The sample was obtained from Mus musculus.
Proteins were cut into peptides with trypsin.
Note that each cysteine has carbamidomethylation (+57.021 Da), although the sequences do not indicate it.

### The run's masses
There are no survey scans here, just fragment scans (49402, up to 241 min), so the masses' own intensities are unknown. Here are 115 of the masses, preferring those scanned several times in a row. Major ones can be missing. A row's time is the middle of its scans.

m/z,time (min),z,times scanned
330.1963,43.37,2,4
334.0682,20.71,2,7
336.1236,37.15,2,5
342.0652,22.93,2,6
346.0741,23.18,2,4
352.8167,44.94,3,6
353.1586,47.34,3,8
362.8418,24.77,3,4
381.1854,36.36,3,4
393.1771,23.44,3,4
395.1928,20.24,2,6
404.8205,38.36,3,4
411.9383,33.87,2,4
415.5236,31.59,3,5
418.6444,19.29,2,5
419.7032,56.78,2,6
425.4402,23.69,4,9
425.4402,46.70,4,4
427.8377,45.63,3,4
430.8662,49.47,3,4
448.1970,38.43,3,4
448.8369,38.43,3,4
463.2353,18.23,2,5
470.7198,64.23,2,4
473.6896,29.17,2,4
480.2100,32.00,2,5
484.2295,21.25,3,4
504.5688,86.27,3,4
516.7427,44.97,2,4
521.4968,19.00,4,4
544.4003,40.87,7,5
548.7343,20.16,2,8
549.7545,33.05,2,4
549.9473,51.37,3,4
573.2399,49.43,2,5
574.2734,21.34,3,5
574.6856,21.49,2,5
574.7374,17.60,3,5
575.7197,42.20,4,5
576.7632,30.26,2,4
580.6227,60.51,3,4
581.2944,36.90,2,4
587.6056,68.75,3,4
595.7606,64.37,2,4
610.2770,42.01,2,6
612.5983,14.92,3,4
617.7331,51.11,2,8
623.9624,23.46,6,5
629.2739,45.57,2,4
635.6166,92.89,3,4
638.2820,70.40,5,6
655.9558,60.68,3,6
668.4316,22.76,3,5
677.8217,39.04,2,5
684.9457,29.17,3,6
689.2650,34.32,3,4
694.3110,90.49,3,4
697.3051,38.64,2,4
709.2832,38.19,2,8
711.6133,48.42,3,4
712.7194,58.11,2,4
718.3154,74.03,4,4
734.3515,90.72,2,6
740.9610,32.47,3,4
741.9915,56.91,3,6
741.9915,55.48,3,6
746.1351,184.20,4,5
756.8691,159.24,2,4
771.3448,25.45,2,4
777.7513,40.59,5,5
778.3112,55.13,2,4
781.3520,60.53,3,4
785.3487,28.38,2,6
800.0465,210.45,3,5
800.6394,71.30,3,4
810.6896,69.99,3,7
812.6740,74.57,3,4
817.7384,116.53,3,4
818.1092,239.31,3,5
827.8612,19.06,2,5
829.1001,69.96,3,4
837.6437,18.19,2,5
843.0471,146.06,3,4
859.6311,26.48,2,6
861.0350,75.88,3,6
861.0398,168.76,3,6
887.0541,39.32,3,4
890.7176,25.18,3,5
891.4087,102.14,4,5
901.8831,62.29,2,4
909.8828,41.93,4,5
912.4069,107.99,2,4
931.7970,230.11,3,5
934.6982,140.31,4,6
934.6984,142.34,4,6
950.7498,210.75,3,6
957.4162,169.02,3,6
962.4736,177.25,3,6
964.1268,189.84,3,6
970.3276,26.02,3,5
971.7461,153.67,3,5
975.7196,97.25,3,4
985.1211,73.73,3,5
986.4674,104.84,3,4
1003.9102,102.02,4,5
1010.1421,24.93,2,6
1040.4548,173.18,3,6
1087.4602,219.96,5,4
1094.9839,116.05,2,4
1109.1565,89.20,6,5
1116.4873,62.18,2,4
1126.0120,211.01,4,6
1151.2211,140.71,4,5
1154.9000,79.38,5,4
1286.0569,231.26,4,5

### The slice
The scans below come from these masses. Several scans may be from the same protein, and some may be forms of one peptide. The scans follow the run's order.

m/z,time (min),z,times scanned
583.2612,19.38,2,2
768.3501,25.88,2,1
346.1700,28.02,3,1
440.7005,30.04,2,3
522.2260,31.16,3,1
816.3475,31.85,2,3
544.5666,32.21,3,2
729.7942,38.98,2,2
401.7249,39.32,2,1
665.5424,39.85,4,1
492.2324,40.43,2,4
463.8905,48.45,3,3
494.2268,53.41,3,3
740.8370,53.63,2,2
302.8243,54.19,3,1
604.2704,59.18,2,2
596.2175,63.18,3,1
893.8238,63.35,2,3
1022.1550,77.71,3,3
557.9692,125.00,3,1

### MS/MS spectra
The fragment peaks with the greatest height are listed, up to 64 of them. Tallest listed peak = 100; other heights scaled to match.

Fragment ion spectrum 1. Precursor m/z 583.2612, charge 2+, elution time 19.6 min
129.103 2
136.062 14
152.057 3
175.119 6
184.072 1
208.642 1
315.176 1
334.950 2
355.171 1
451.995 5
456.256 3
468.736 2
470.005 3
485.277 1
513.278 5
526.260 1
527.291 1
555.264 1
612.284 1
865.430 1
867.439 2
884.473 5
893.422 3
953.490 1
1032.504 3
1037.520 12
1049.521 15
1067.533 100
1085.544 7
Assigned peaks:
m/z 175.119: y1 +R
m/z 456.256: y4 +PPS
m/z 513.278: y5 +G
m/z 884.473: y9
m/z 867.439: y9-NH3
m/z 953.490: y10-H3PO4
m/z 184.072: b3-H3PO4
m/z 555.264: b7-H3PO4
m/z 612.284: b8-H3PO4
m/z 355.171: b9-H3PO4 2+
m/z 893.422: b11-H3PO4
Match: GGS[+79.9663]GGTRGPPSR
Conf.: 0.90
Protein: RNA binding motif protein, X-linked-like-1 (Rbmxl1, Q91VM5) (or a close relative)

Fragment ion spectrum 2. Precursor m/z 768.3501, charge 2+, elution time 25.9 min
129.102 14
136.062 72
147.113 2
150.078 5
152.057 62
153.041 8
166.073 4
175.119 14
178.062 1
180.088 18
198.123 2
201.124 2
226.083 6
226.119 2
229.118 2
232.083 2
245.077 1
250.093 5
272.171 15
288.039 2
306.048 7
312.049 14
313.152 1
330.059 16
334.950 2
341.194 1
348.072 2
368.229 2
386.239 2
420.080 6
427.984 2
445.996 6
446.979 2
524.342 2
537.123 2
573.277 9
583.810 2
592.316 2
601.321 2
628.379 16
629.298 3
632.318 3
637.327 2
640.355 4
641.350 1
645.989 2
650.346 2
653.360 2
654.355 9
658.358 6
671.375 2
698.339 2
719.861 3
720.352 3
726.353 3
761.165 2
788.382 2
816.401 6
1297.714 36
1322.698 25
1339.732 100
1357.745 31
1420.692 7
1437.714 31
Assigned peaks: none made
Match: unknown

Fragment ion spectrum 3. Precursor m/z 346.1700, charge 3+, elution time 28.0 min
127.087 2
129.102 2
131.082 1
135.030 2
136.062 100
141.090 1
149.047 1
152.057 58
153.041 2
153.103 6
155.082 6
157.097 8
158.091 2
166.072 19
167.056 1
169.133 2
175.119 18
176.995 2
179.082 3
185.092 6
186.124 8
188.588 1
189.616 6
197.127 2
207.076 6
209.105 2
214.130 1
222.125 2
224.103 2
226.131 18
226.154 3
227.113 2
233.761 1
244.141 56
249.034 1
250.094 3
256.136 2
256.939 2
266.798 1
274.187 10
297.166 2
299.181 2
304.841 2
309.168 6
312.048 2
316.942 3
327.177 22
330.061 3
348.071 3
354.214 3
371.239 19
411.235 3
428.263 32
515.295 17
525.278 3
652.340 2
Assigned peaks:
m/z 175.119: y1 +R
m/z 274.187: y2 +V
m/z 371.239: y3 +P
m/z 186.124: y3 2+
m/z 428.263: y4 +G
m/z 515.295: y5 +S
m/z 244.141: b2 +RS
m/z 158.091: y1-NH3
m/z 354.214: y3-NH3
m/z 411.235: y4-NH3
m/z 226.131: b2-H2O
m/z 227.113: b2-NH3
m/z 327.177: b3-H3PO4
m/z 256.136: b5-H3PO4 2+
m/z 127.087: internal GP-CO
m/z 155.082: internal GP
m/z 157.097: internal PS-CO
m/z 169.133: internal PV-CO
m/z 185.092: internal PS
m/z 197.127: internal PV
Match: RST[+79.9663]PSGPVR
Conf.: 0.85
Competing matches: RS[+79.9663]TPSGPVR [0.10]
Localization is not certain.
Protein: RNA binding motif protein, X-linked-like-1 (Rbmxl1, Q91VM5)

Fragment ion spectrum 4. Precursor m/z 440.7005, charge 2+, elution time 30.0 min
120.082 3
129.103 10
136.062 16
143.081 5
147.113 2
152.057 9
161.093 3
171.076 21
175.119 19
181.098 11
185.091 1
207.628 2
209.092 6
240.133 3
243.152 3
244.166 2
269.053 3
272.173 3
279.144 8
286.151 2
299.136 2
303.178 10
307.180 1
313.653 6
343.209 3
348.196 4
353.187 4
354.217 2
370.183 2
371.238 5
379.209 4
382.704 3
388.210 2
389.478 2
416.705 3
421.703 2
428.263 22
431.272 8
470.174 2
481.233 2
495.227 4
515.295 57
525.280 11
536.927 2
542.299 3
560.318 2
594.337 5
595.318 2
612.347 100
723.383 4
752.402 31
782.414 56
Against scan 3, this peptide measures about 156.10 Da lighter. Recurring here: scan 3's y1, y3, y4 and y5.
Assigned peaks:
m/z 175.119: y1 +R
m/z 371.238: y3 +PV
m/z 428.263: y4 +G
m/z 515.295: y5 +S
m/z 612.347: y6 +P
m/z 269.053: b2 +ST[+79.9663]
m/z 354.217: y3-NH3
m/z 594.337: y6-H2O
m/z 595.318: y6-NH3
m/z 348.196: y7-H3PO4 2+
m/z 171.076: b2-H3PO4
m/z 185.091: internal PS
Match: ST[+79.9663]PSGPVR
Conf.: 0.90
Competing matches: S[+79.9663]TPSGPVR [0.10]
Localization is not certain.
Protein: RNA binding motif protein, X-linked-like-1 (Rbmxl1, Q91VM5)

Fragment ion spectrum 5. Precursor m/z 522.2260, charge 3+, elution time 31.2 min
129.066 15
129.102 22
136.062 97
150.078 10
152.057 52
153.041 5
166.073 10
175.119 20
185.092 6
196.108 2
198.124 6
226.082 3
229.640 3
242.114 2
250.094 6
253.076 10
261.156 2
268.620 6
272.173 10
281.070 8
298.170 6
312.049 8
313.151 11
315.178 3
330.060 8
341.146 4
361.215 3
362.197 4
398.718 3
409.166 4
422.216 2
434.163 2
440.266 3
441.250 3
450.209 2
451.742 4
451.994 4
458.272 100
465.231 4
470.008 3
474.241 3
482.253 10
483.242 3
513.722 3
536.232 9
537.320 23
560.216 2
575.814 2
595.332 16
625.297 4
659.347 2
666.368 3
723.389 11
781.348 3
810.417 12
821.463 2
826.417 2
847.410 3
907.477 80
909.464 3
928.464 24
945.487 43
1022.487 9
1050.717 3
Assigned peaks:
m/z 175.119: y1 +R
m/z 361.215: y3 +SV
m/z 458.272: y4 +P
m/z 229.640: y4 2+
m/z 595.332: y5 +H
m/z 298.170: y5 2+
m/z 666.368: y6 +A
m/z 723.389: y7 +G
m/z 362.197: y7 2+
m/z 810.417: y8 +S
m/z 907.477: y9 +P
m/z 1022.487: y10 +D
m/z 440.266: y4-H2O
m/z 441.250: y4-NH3
m/z 560.216: b5-H3PO4
m/z 242.114: internal PSG
m/z 313.151: internal PSGA
m/z 450.209: internal PSGAH
Match: S[+79.9663]CSKDPSGAHPSVR
Conf.: 0.65
Competing matches: SCS[+79.9663]KDPSGAHPSVR [0.30]
Localization is not certain.
Protein: KH domain-containing, RNA-binding, signal transduction-associated protein 1 (Khdrbs1, Q60749)

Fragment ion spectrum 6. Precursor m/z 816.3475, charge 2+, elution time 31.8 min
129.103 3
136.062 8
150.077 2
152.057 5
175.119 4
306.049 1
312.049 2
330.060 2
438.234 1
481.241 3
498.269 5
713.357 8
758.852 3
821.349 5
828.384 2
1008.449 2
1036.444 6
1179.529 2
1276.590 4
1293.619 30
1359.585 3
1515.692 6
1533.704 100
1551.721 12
Assigned peaks:
m/z 175.119: y1 +R
m/z 498.269: y4 +PPE
m/z 713.357: y6 +SQ
m/z 828.384: y7 +D
m/z 1293.619: y11
m/z 481.241: y4-NH3
m/z 1179.529: y10-NH3
m/z 1276.590: y11-NH3
m/z 821.349: b9-H3PO4
m/z 1036.444: b11-H3PO4
m/z 1359.585: b14-H3PO4
Match: GGGS[+79.9663]PPRDDSQPPER
Conf.: 0.90
Protein: Transcription factor IIIB 90 kDa subunit (Brf1, Q8CFK2)

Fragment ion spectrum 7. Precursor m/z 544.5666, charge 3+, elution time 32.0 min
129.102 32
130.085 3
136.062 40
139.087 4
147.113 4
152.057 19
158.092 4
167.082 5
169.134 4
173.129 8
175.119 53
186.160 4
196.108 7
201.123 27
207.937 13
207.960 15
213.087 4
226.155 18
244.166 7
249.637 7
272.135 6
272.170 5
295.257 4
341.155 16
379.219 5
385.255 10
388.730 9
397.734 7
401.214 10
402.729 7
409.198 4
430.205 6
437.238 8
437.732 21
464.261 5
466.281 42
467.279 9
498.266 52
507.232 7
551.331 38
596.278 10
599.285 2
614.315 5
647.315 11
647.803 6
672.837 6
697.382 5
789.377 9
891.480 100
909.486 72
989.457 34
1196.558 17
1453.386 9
Assigned peaks:
m/z 175.119: y1 +R
m/z 401.214: y3 +PE
m/z 498.266: y4 +P
m/z 249.637: y4 2+
m/z 1196.558: y10
m/z 647.315: y11 2+ +P
m/z 158.092: y1-NH3
Match: GGGS[+79.9663]PPRDDSQPPER
Conf.: 0.90
Protein: Transcription factor IIIB 90 kDa subunit (Brf1, Q8CFK2)

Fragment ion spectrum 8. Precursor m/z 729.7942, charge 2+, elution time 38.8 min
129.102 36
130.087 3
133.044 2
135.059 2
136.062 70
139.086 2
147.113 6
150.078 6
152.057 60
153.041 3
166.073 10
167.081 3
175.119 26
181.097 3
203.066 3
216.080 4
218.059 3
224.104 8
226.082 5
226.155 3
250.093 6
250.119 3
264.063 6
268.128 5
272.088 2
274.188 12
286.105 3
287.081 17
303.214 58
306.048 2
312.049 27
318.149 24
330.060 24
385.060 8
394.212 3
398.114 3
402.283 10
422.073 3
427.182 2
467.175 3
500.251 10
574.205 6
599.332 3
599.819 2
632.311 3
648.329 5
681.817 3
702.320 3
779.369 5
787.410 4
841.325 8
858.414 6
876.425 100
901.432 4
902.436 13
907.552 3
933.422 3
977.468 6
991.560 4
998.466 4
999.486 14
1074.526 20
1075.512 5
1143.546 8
Assigned peaks:
m/z 175.119: y1 +R
m/z 303.214: y2 +K
m/z 648.329: y5 +ETD
m/z 779.369: y6 +M
m/z 876.425: y7 +P
m/z 977.468: y8 +T
m/z 1074.526: y9 +P
m/z 218.059: b2 +CG
m/z 385.060: b3 +S[+79.9663]
m/z 858.414: y7-H2O
m/z 1143.546: y10-H3PO4
m/z 287.081: b3-H3PO4
m/z 133.044: a1
Match: CGS[+79.9663]PTPMETDKR
Conf.: 0.99
Protein: Kinase (Itpkb, B2RXC2)

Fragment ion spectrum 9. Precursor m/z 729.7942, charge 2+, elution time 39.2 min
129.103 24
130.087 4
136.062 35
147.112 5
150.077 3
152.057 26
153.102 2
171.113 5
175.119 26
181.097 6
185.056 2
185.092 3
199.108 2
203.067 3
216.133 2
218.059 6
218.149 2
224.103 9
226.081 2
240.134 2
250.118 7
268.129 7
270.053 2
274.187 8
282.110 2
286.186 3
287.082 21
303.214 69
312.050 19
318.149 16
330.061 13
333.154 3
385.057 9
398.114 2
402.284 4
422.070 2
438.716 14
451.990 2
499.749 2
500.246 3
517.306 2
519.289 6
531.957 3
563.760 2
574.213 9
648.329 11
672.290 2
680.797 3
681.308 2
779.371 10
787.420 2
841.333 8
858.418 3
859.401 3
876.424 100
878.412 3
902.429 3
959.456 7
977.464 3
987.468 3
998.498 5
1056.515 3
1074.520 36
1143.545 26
The same precursor as scan 8 and at about the same time. Shared peaks include scan 8's b3, y1, y2, y5, y6, y7, y8 and y9.
Assigned peaks:
m/z 175.119: y1 +R
m/z 303.214: y2 +K
m/z 519.289: y4 +TD
m/z 648.329: y5 +E
m/z 779.371: y6 +M
m/z 876.424: y7 +P
m/z 438.716: y7 2+
m/z 977.464: y8 +T
m/z 1074.520: y9 +P
m/z 218.059: b2 +CG
m/z 385.057: b3 +S[+79.9663]
m/z 286.186: y2-NH3
m/z 858.418: y7-H2O
m/z 859.401: y7-NH3
m/z 959.456: y8-H2O
m/z 1056.515: y9-H2O
m/z 1143.545: y10-H3PO4
m/z 287.082: b3-H3PO4
m/z 680.797: parent-H3PO4 2+
m/z 171.113: internal PT-CO
m/z 181.097: internal PT-H2O
m/z 199.108: internal PT
Match: CGS[+79.9663]PTPMETDKR
Conf.: 0.99
Protein: Kinase (Itpkb, B2RXC2)

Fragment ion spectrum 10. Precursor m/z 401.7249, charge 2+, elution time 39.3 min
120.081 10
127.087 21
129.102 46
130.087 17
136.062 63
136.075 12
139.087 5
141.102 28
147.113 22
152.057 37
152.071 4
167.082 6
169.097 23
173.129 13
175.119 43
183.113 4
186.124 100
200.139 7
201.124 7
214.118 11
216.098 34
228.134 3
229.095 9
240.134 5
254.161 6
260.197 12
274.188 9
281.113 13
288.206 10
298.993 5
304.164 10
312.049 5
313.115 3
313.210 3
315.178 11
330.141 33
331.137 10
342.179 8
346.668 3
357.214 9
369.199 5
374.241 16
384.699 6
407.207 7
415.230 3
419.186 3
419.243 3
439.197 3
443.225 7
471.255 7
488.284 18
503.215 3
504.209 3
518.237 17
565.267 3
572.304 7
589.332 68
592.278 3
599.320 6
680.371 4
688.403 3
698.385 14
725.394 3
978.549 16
Assigned peaks:
m/z 147.113: y1 +K
m/z 260.197: y2 +L
m/z 374.241: y3 +N
m/z 488.284: y4 +N
m/z 589.332: y5 +T
m/z 688.403: y6 +V
m/z 214.118: b2 +NV
m/z 129.102: y1-H2O
m/z 130.087: y1-NH3
m/z 357.214: y3-NH3
m/z 471.255: y4-NH3
m/z 572.304: y5-NH3
m/z 186.124: a2
m/z 330.141: internal TNN
m/z 342.179: internal NNL
m/z 443.225: internal TNNL
Match: NVTNNLK
Conf.: 0.98
Protein: Tropomyosin 3, gamma (Tpm3, D3Z6I8) (or a close relative)

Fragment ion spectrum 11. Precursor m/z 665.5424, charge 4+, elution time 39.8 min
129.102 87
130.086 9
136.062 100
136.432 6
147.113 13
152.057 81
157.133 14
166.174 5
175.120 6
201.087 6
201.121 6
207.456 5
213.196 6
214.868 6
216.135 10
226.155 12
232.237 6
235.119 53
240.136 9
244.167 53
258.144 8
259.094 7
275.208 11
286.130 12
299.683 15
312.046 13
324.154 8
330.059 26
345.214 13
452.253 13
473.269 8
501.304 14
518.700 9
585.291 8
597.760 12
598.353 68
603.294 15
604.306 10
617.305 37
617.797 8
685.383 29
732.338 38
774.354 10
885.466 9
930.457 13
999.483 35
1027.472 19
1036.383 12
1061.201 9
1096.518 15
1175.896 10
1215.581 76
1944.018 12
Assigned peaks: none made
Match: no reliable match

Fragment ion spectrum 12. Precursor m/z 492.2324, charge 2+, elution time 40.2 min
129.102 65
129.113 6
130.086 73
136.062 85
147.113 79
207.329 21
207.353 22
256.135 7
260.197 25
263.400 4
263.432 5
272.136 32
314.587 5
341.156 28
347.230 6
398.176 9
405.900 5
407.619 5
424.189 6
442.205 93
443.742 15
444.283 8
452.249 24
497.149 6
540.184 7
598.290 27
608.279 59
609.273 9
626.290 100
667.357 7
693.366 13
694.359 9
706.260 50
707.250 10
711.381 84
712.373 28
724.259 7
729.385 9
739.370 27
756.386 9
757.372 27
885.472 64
Assigned peaks:
m/z 147.113: y1 +K
m/z 260.197: y2 +L
m/z 347.230: y3 +S
m/z 444.283: y4 +P
m/z 272.136: b2 +RD
m/z 540.184: b4 +S[+79.9663]T
m/z 129.102: y1-H2O
m/z 130.086: y1-NH3
m/z 729.385: y7-H3PO4
m/z 341.156: b3-H3PO4
m/z 442.205: b4-H3PO4
m/z 626.290: b6-H3PO4
m/z 706.260: b6-H2O
m/z 739.370: b7-H3PO4
m/z 129.113: a1
Match: RDS[+79.9663]TPSLK
Conf.: 0.55
Competing matches: RDST[+79.9663]PSLK [0.40]
Localization is not certain.
Protein: Low density lipoprotein receptor adapter protein 1 (Ldlrap1, Q8C142)

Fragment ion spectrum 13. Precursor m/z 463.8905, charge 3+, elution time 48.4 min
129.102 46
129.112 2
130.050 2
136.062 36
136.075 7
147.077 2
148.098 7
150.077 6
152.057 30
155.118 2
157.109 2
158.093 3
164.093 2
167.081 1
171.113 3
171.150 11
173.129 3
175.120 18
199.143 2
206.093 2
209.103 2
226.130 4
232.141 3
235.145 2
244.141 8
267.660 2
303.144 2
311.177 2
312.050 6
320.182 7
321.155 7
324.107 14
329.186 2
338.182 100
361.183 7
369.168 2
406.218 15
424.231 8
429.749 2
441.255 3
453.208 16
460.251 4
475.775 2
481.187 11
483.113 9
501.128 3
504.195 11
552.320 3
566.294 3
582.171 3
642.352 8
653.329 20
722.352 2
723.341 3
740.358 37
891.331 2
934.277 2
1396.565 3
Assigned peaks:
m/z 175.120: y1 +R
m/z 338.182: y2 +Y
m/z 453.208: y3 +D
m/z 566.294: y4 +L
m/z 653.329: y5 +S
m/z 740.358: y6 +S
m/z 324.107: b2 +RS[+79.9663]
m/z 369.168: b6 2+
m/z 157.109: y1-H2O
m/z 158.093: y1-NH3
m/z 321.155: y2-NH3
m/z 722.352: y6-H2O
m/z 226.130: b2-H3PO4
m/z 424.231: b4-H3PO4
m/z 504.195: b4-H2O
m/z 552.320: b5-H3PO4
m/z 320.182: b6-H3PO4 2+
m/z 129.112: a1
m/z 136.075: imm(Y)
Match: RS[+79.9663]PTKSSLDYR
Conf.: 0.95
Protein: RNA-binding protein 14 (Rbm14, Q8C2Q3)

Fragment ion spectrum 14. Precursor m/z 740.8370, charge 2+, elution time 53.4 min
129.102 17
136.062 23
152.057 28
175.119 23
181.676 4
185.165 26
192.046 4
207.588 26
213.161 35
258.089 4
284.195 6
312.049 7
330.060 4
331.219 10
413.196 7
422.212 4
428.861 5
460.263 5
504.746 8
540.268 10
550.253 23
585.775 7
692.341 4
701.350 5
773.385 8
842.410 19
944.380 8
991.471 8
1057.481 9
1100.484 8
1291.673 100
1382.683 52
Assigned peaks:
m/z 175.119: y1 +R
m/z 331.219: y2 +R
m/z 460.263: y3 +E
m/z 773.385: y6 +PSE
m/z 213.161: b2 +VL
m/z 284.195: b3 +A
m/z 842.410: y7-H3PO4
m/z 550.253: y9-H3PO4 2+
m/z 585.775: y10-H3PO4 2+
m/z 185.165: a2
Match: VLAPCS[+79.9663]PSEERR
Conf.: 0.90
Competing matches: VLAPCSPS[+79.9663]EERR [0.05]
Localization is not certain.
Protein: Kinase (Itpkb, B2RXC2)

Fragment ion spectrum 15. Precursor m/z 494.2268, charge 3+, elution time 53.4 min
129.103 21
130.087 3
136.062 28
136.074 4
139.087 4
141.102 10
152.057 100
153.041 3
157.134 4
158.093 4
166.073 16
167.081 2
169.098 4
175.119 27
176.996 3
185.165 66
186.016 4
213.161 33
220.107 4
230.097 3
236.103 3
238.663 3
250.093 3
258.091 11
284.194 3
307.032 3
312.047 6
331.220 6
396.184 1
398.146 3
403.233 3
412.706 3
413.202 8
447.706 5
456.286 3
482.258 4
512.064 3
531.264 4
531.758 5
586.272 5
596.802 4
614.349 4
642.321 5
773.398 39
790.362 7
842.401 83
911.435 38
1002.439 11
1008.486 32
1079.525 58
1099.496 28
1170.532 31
The same neutral mass as scan 14, in a different charge state and at about the same time. The peaks in common include scan 14's b2, b3, y1, y2 and y6.
Assigned peaks:
m/z 175.119: y1 +R
m/z 331.220: y2 +R
m/z 773.398: y6
m/z 213.161: b2 +VL
m/z 284.194: b3 +A
m/z 158.093: y1-NH3
m/z 842.401: y7-H3PO4
m/z 1002.439: y8-H3PO4
m/z 1099.496: y9-H3PO4
m/z 1170.532: y10-H3PO4
m/z 642.321: y11-H3PO4 2+
m/z 185.165: a2
m/z 141.102: internal AP-CO
m/z 169.098: internal AP
m/z 230.097: internal PC-CO
m/z 258.091: internal PC
Match: VLAPCS[+79.9663]PSEERR
Conf.: 0.95
Protein: Kinase (Itpkb, B2RXC2)

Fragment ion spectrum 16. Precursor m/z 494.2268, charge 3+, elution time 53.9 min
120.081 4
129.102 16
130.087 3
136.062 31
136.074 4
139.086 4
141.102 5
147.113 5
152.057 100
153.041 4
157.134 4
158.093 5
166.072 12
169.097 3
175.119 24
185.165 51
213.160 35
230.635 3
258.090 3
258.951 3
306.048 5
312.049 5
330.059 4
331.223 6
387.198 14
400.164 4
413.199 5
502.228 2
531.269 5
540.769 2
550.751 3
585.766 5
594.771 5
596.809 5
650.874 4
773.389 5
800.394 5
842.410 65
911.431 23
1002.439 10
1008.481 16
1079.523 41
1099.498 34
The same precursor as scan 15 and at about the same time. Recurring here: scan 15's b2, y1, y2 and y6.
Assigned peaks:
m/z 175.119: y1 +R
m/z 331.223: y2 +R
m/z 230.635: y3 2+ +E
m/z 773.389: y6 +PSE
m/z 387.198: y6 2+
m/z 213.160: b2 +VL
m/z 158.093: y1-NH3
m/z 842.410: y7-H3PO4
m/z 1002.439: y8-H3PO4
m/z 1099.498: y9-H3PO4
m/z 585.766: y10-H3PO4 2+
m/z 185.165: a2
m/z 141.102: internal AP-CO
m/z 169.097: internal AP
m/z 258.090: internal PC
m/z 502.228: internal SEER
Match: VLAPCS[+79.9663]PSEERR
Conf.: 0.99
Protein: Kinase (Itpkb, B2RXC2)

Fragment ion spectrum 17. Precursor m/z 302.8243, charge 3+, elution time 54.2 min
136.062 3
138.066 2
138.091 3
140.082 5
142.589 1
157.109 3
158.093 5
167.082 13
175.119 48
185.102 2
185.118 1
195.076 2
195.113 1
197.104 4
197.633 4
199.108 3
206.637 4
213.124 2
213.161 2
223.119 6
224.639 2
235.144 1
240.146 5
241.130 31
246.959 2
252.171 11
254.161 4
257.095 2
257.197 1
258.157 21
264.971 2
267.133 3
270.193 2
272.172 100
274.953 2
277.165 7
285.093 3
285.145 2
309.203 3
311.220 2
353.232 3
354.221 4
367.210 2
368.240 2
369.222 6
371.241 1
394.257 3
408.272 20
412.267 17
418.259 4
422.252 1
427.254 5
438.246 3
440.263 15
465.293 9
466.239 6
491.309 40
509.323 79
Assigned peaks:
m/z 175.119: y1 +R
m/z 272.172: y2 +P
m/z 369.222: y3 +P
m/z 185.118: y3 2+
m/z 258.157: b2 +TR
m/z 371.241: b3 +L
m/z 157.109: y1-H2O
m/z 158.093: y1-NH3
m/z 254.161: y2-H2O
m/z 438.246: y4-H3PO4
m/z 354.221: y6-H3PO4 2+
m/z 240.146: b2-H2O
m/z 241.130: b2-NH3
m/z 353.232: b3-H2O
m/z 440.263: b4-H3PO4
m/z 195.113: internal PP
m/z 270.193: internal RL
Match: TRLS[+79.9663]PPR
Conf.: 0.99
Protein: RNA-binding protein 14 (Rbm14, Q8C2Q3)

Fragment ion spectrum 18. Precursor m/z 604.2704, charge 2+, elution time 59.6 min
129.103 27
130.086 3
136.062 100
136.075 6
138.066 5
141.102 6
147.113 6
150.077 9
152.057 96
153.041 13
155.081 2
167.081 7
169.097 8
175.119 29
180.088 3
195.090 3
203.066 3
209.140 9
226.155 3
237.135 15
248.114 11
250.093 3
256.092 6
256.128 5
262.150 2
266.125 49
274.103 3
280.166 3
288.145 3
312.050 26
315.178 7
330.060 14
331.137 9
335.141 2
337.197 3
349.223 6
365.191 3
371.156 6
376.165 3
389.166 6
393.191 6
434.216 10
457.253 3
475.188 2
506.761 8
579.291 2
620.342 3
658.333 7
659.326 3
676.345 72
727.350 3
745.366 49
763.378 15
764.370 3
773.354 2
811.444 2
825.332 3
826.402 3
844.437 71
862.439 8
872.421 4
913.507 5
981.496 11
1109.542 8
Assigned peaks:
m/z 175.119: y1 +R
m/z 262.150: y2 +S
m/z 393.191: y3 +M
m/z 579.291: y5 +SV
m/z 676.345: y6 +P
m/z 266.125: b3 +AGH
m/z 365.191: b4 +V
m/z 376.165: y3-NH3
m/z 658.333: y6-H2O
m/z 659.326: y6-NH3
m/z 745.366: y7-H3PO4
m/z 825.332: y7-H2O
m/z 844.437: y8-H3PO4
m/z 981.496: y9-H3PO4
m/z 248.114: b3-H2O
m/z 434.216: b5-H3PO4
m/z 337.197: a4
m/z 209.140: internal HV-CO
m/z 237.135: internal HV
Match: AGHVS[+79.9663]PSVMSR
Conf.: 0.99
Protein: Paired immunoglobulin-like receptor B (Pirb, P97484)

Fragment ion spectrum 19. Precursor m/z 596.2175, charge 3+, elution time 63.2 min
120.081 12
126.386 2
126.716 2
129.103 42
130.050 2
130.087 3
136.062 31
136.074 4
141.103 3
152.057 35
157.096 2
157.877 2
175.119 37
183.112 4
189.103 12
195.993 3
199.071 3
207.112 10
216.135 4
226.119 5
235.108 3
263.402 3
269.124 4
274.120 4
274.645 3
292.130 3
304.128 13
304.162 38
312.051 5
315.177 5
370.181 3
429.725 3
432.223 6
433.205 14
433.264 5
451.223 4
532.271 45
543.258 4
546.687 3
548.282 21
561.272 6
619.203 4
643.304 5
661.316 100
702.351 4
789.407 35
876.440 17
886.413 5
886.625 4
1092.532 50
Assigned peaks:
m/z 175.119: y1 +R
m/z 304.162: y2 +E
m/z 226.119: y3 2+ +F
m/z 548.282: y4 +P
m/z 274.645: y4 2+
m/z 269.124: b2-NH3
m/z 120.081: imm(F)
Match: ERS[+79.9663]DSGGSSS[+79.9663]EPFER
Conf.: 0.20
Competing matches: ERS[+79.9663]DSGGSS[+79.9663]SEPFER [0.15]; ERSDS[+79.9663]GGSSS[+79.9663]EPFER [0.10]; ERSDS[+79.9663]GGSS[+79.9663]SEPFER [0.10]; something unlisted [0.45]
Localization is not certain.
Protein: Protein PRRC2A (Prrc2a, Q7TSC1), if the peptide is right

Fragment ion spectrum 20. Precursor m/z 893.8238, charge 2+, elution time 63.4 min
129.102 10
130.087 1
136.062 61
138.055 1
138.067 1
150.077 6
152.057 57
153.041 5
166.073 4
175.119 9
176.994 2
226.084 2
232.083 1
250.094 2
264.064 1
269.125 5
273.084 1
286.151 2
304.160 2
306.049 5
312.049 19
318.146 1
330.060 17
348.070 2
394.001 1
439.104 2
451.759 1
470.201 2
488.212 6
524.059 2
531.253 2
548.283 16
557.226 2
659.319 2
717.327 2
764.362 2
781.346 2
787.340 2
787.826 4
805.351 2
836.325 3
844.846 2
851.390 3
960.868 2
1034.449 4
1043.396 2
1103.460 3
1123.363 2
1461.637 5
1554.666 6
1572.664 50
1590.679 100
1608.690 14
Assigned peaks:
m/z 175.119: y1 +R
m/z 304.160: y2 +E
m/z 548.283: y4 +PF
m/z 764.362: y6 +SE
m/z 851.390: y7 +S
m/z 286.151: b2 +ER
m/z 488.212: b4 +SD
m/z 531.253: y4-NH3
m/z 659.319: y5-H2O
m/z 1034.449: y10-H3PO4
m/z 269.125: b2-NH3
m/z 470.201: b4-H2O
m/z 557.226: b5-H3PO4
Match: ERSDS[+79.9663]GGS[+79.9663]SSEPFER
Conf.: 0.80
Competing matches: ERSDS[+79.9663]GGSS[+79.9663]SEPFER [0.05]; something unlisted [0.15]
Localization is not certain.
Protein: Protein PRRC2A (Prrc2a, Q7TSC1)

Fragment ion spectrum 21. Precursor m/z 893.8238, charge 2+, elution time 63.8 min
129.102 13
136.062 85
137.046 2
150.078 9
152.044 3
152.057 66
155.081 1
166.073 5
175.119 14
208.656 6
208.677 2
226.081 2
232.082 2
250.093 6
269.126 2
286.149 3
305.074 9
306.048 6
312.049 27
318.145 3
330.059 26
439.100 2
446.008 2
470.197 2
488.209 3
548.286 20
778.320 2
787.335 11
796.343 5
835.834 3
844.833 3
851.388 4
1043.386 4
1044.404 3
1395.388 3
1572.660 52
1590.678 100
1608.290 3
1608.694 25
Assigned peaks:
m/z 175.119: y1 +R
m/z 548.286: y4 +PFE
m/z 851.388: y7 +SSE
m/z 286.149: b2 +ER
m/z 488.209: b4 +SD
m/z 269.126: b2-NH3
m/z 470.197: b4-H2O
m/z 844.833: parent-H3PO4 2+
Match: ERSDS[+79.9663]GGS[+79.9663]SSEPFER
Conf.: 0.65
Competing matches: ERSDS[+79.9663]GGSSS[+79.9663]EPFER [0.05]; something unlisted [0.30]
Localization is not certain.
Protein: Protein PRRC2A (Prrc2a, Q7TSC1), if the peptide is right

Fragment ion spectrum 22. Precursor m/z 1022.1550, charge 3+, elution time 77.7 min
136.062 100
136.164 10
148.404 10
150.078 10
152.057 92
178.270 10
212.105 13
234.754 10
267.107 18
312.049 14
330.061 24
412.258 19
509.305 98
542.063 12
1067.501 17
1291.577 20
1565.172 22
Assigned peaks:
m/z 412.258: y4
m/z 509.305: y5 +P
m/z 267.107: b2 +EH
m/z 1291.577: b13-H2O
Match: EHANIDAQSGSQAPNPSTTIS[+79.9663]PGKSPPPAK
Conf.: 0.20
Competing matches: EHANIDAQSGSQAPNPSTTISPGKS[+79.9663]PPPAK [0.15]; EHANIDAQSGSQAPNPS[+79.9663]TTISPGKSPPPAK [0.05]; something unlisted [0.60]
Localization is not certain.
Protein: NAD-dependent protein deacetylase sirtuin-2 (Sirt2, Q8VDQ8), if the peptide is right

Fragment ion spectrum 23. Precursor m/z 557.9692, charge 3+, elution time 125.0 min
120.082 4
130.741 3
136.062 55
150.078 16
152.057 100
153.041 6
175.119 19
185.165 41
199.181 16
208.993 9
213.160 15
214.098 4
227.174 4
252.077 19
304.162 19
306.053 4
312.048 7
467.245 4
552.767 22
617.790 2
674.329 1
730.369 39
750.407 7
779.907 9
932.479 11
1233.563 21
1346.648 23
Assigned peaks:
m/z 175.119: y1 +R
m/z 304.162: y2 +E
m/z 932.479: y7
m/z 552.767: y9 2+ +GD
m/z 1233.563: y10 +E
m/z 1346.648: y11 +I
m/z 730.369: y12 2+ +I
m/z 779.907: y13 2+ +V
m/z 213.160: b2 +LV
m/z 185.165: a2
m/z 199.181: internal II-CO
m/z 227.174: internal II
Match: LVIIEGDLERTEER
Conf.: 0.98
Protein: Tropomyosin 3, gamma (Tpm3, D3Z6I8)

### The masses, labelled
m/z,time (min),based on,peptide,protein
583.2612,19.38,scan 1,GGS[+79.9663]GGTRGPPSR,Rbmxl1 (or a close relative)
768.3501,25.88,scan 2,unassigned,-
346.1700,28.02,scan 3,RST[+79.9663]PSGPVR (site uncertain),Rbmxl1
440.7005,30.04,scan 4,ST[+79.9663]PSGPVR (site uncertain),Rbmxl1
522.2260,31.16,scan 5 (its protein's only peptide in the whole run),S[+79.9663]CSKDPSGAHPSVR (site uncertain),Khdrbs1 (rests on one peptide)
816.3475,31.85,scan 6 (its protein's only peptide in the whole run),GGGS[+79.9663]PPRDDSQPPER,Brf1 (rests on one peptide)
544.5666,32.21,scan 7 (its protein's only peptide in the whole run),GGGS[+79.9663]PPRDDSQPPER,Brf1 (rests on one peptide)
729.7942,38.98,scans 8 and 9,CGS[+79.9663]PTPMETDKR,Itpkb
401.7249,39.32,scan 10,NVTNNLK,Tpm3 (or a close relative)
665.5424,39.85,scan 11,unassigned,-
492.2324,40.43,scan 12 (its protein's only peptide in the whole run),RDS[+79.9663]TPSLK (site uncertain),Ldlrap1 (rests on one peptide)
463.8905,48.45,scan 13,RS[+79.9663]PTKSSLDYR,Rbm14
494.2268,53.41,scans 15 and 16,VLAPCS[+79.9663]PSEERR,Itpkb
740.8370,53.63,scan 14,VLAPCS[+79.9663]PSEERR (site uncertain),Itpkb
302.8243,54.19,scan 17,TRLS[+79.9663]PPR,Rbm14
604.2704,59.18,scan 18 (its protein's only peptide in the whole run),AGHVS[+79.9663]PSVMSR,Pirb (rests on one peptide)
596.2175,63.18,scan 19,ERS[+79.9663]DSGGSSS[+79.9663]EPFER (only a guess),"Prrc2a, if the peptide is right"
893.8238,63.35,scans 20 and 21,ERSDS[+79.9663]GGS[+79.9663]SSEPFER (site uncertain),Prrc2a
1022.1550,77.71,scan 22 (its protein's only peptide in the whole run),EHANIDAQSGSQAPNPSTTIS[+79.9663]PGKSPPPAK (only a guess),"Sirt2, if the peptide is right (rests on one peptide)"
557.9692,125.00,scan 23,LVIIEGDLERTEER,Tpm3

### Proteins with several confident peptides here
- Scans 1, 3 and 4: 3 peptides of RNA binding motif protein, X-linked-like-1 (Rbmxl1, Q91VM5). These scans cover residues 111-122 and 161-169 of its 388 residues. 1 of the peptides could also come from a close relative.
- Scans 8, 9, 14, 15 and 16: 2 peptides of Kinase (Itpkb, B2RXC2). These scans cover residues 195-206 and 272-283 of its 942 residues.
- Scans 10 and 23: 2 peptides of Tropomyosin 3, gamma (Tpm3, D3Z6I8). These scans cover residues 133-146 and 163-169 of its 247 residues. 1 of the peptides could also come from a close relative.
- Scans 13 and 17: 2 peptides of RNA-binding protein 14 (Rbm14, Q8C2Q3). These scans cover residues 579-585 and 626-636 of its 669 residues.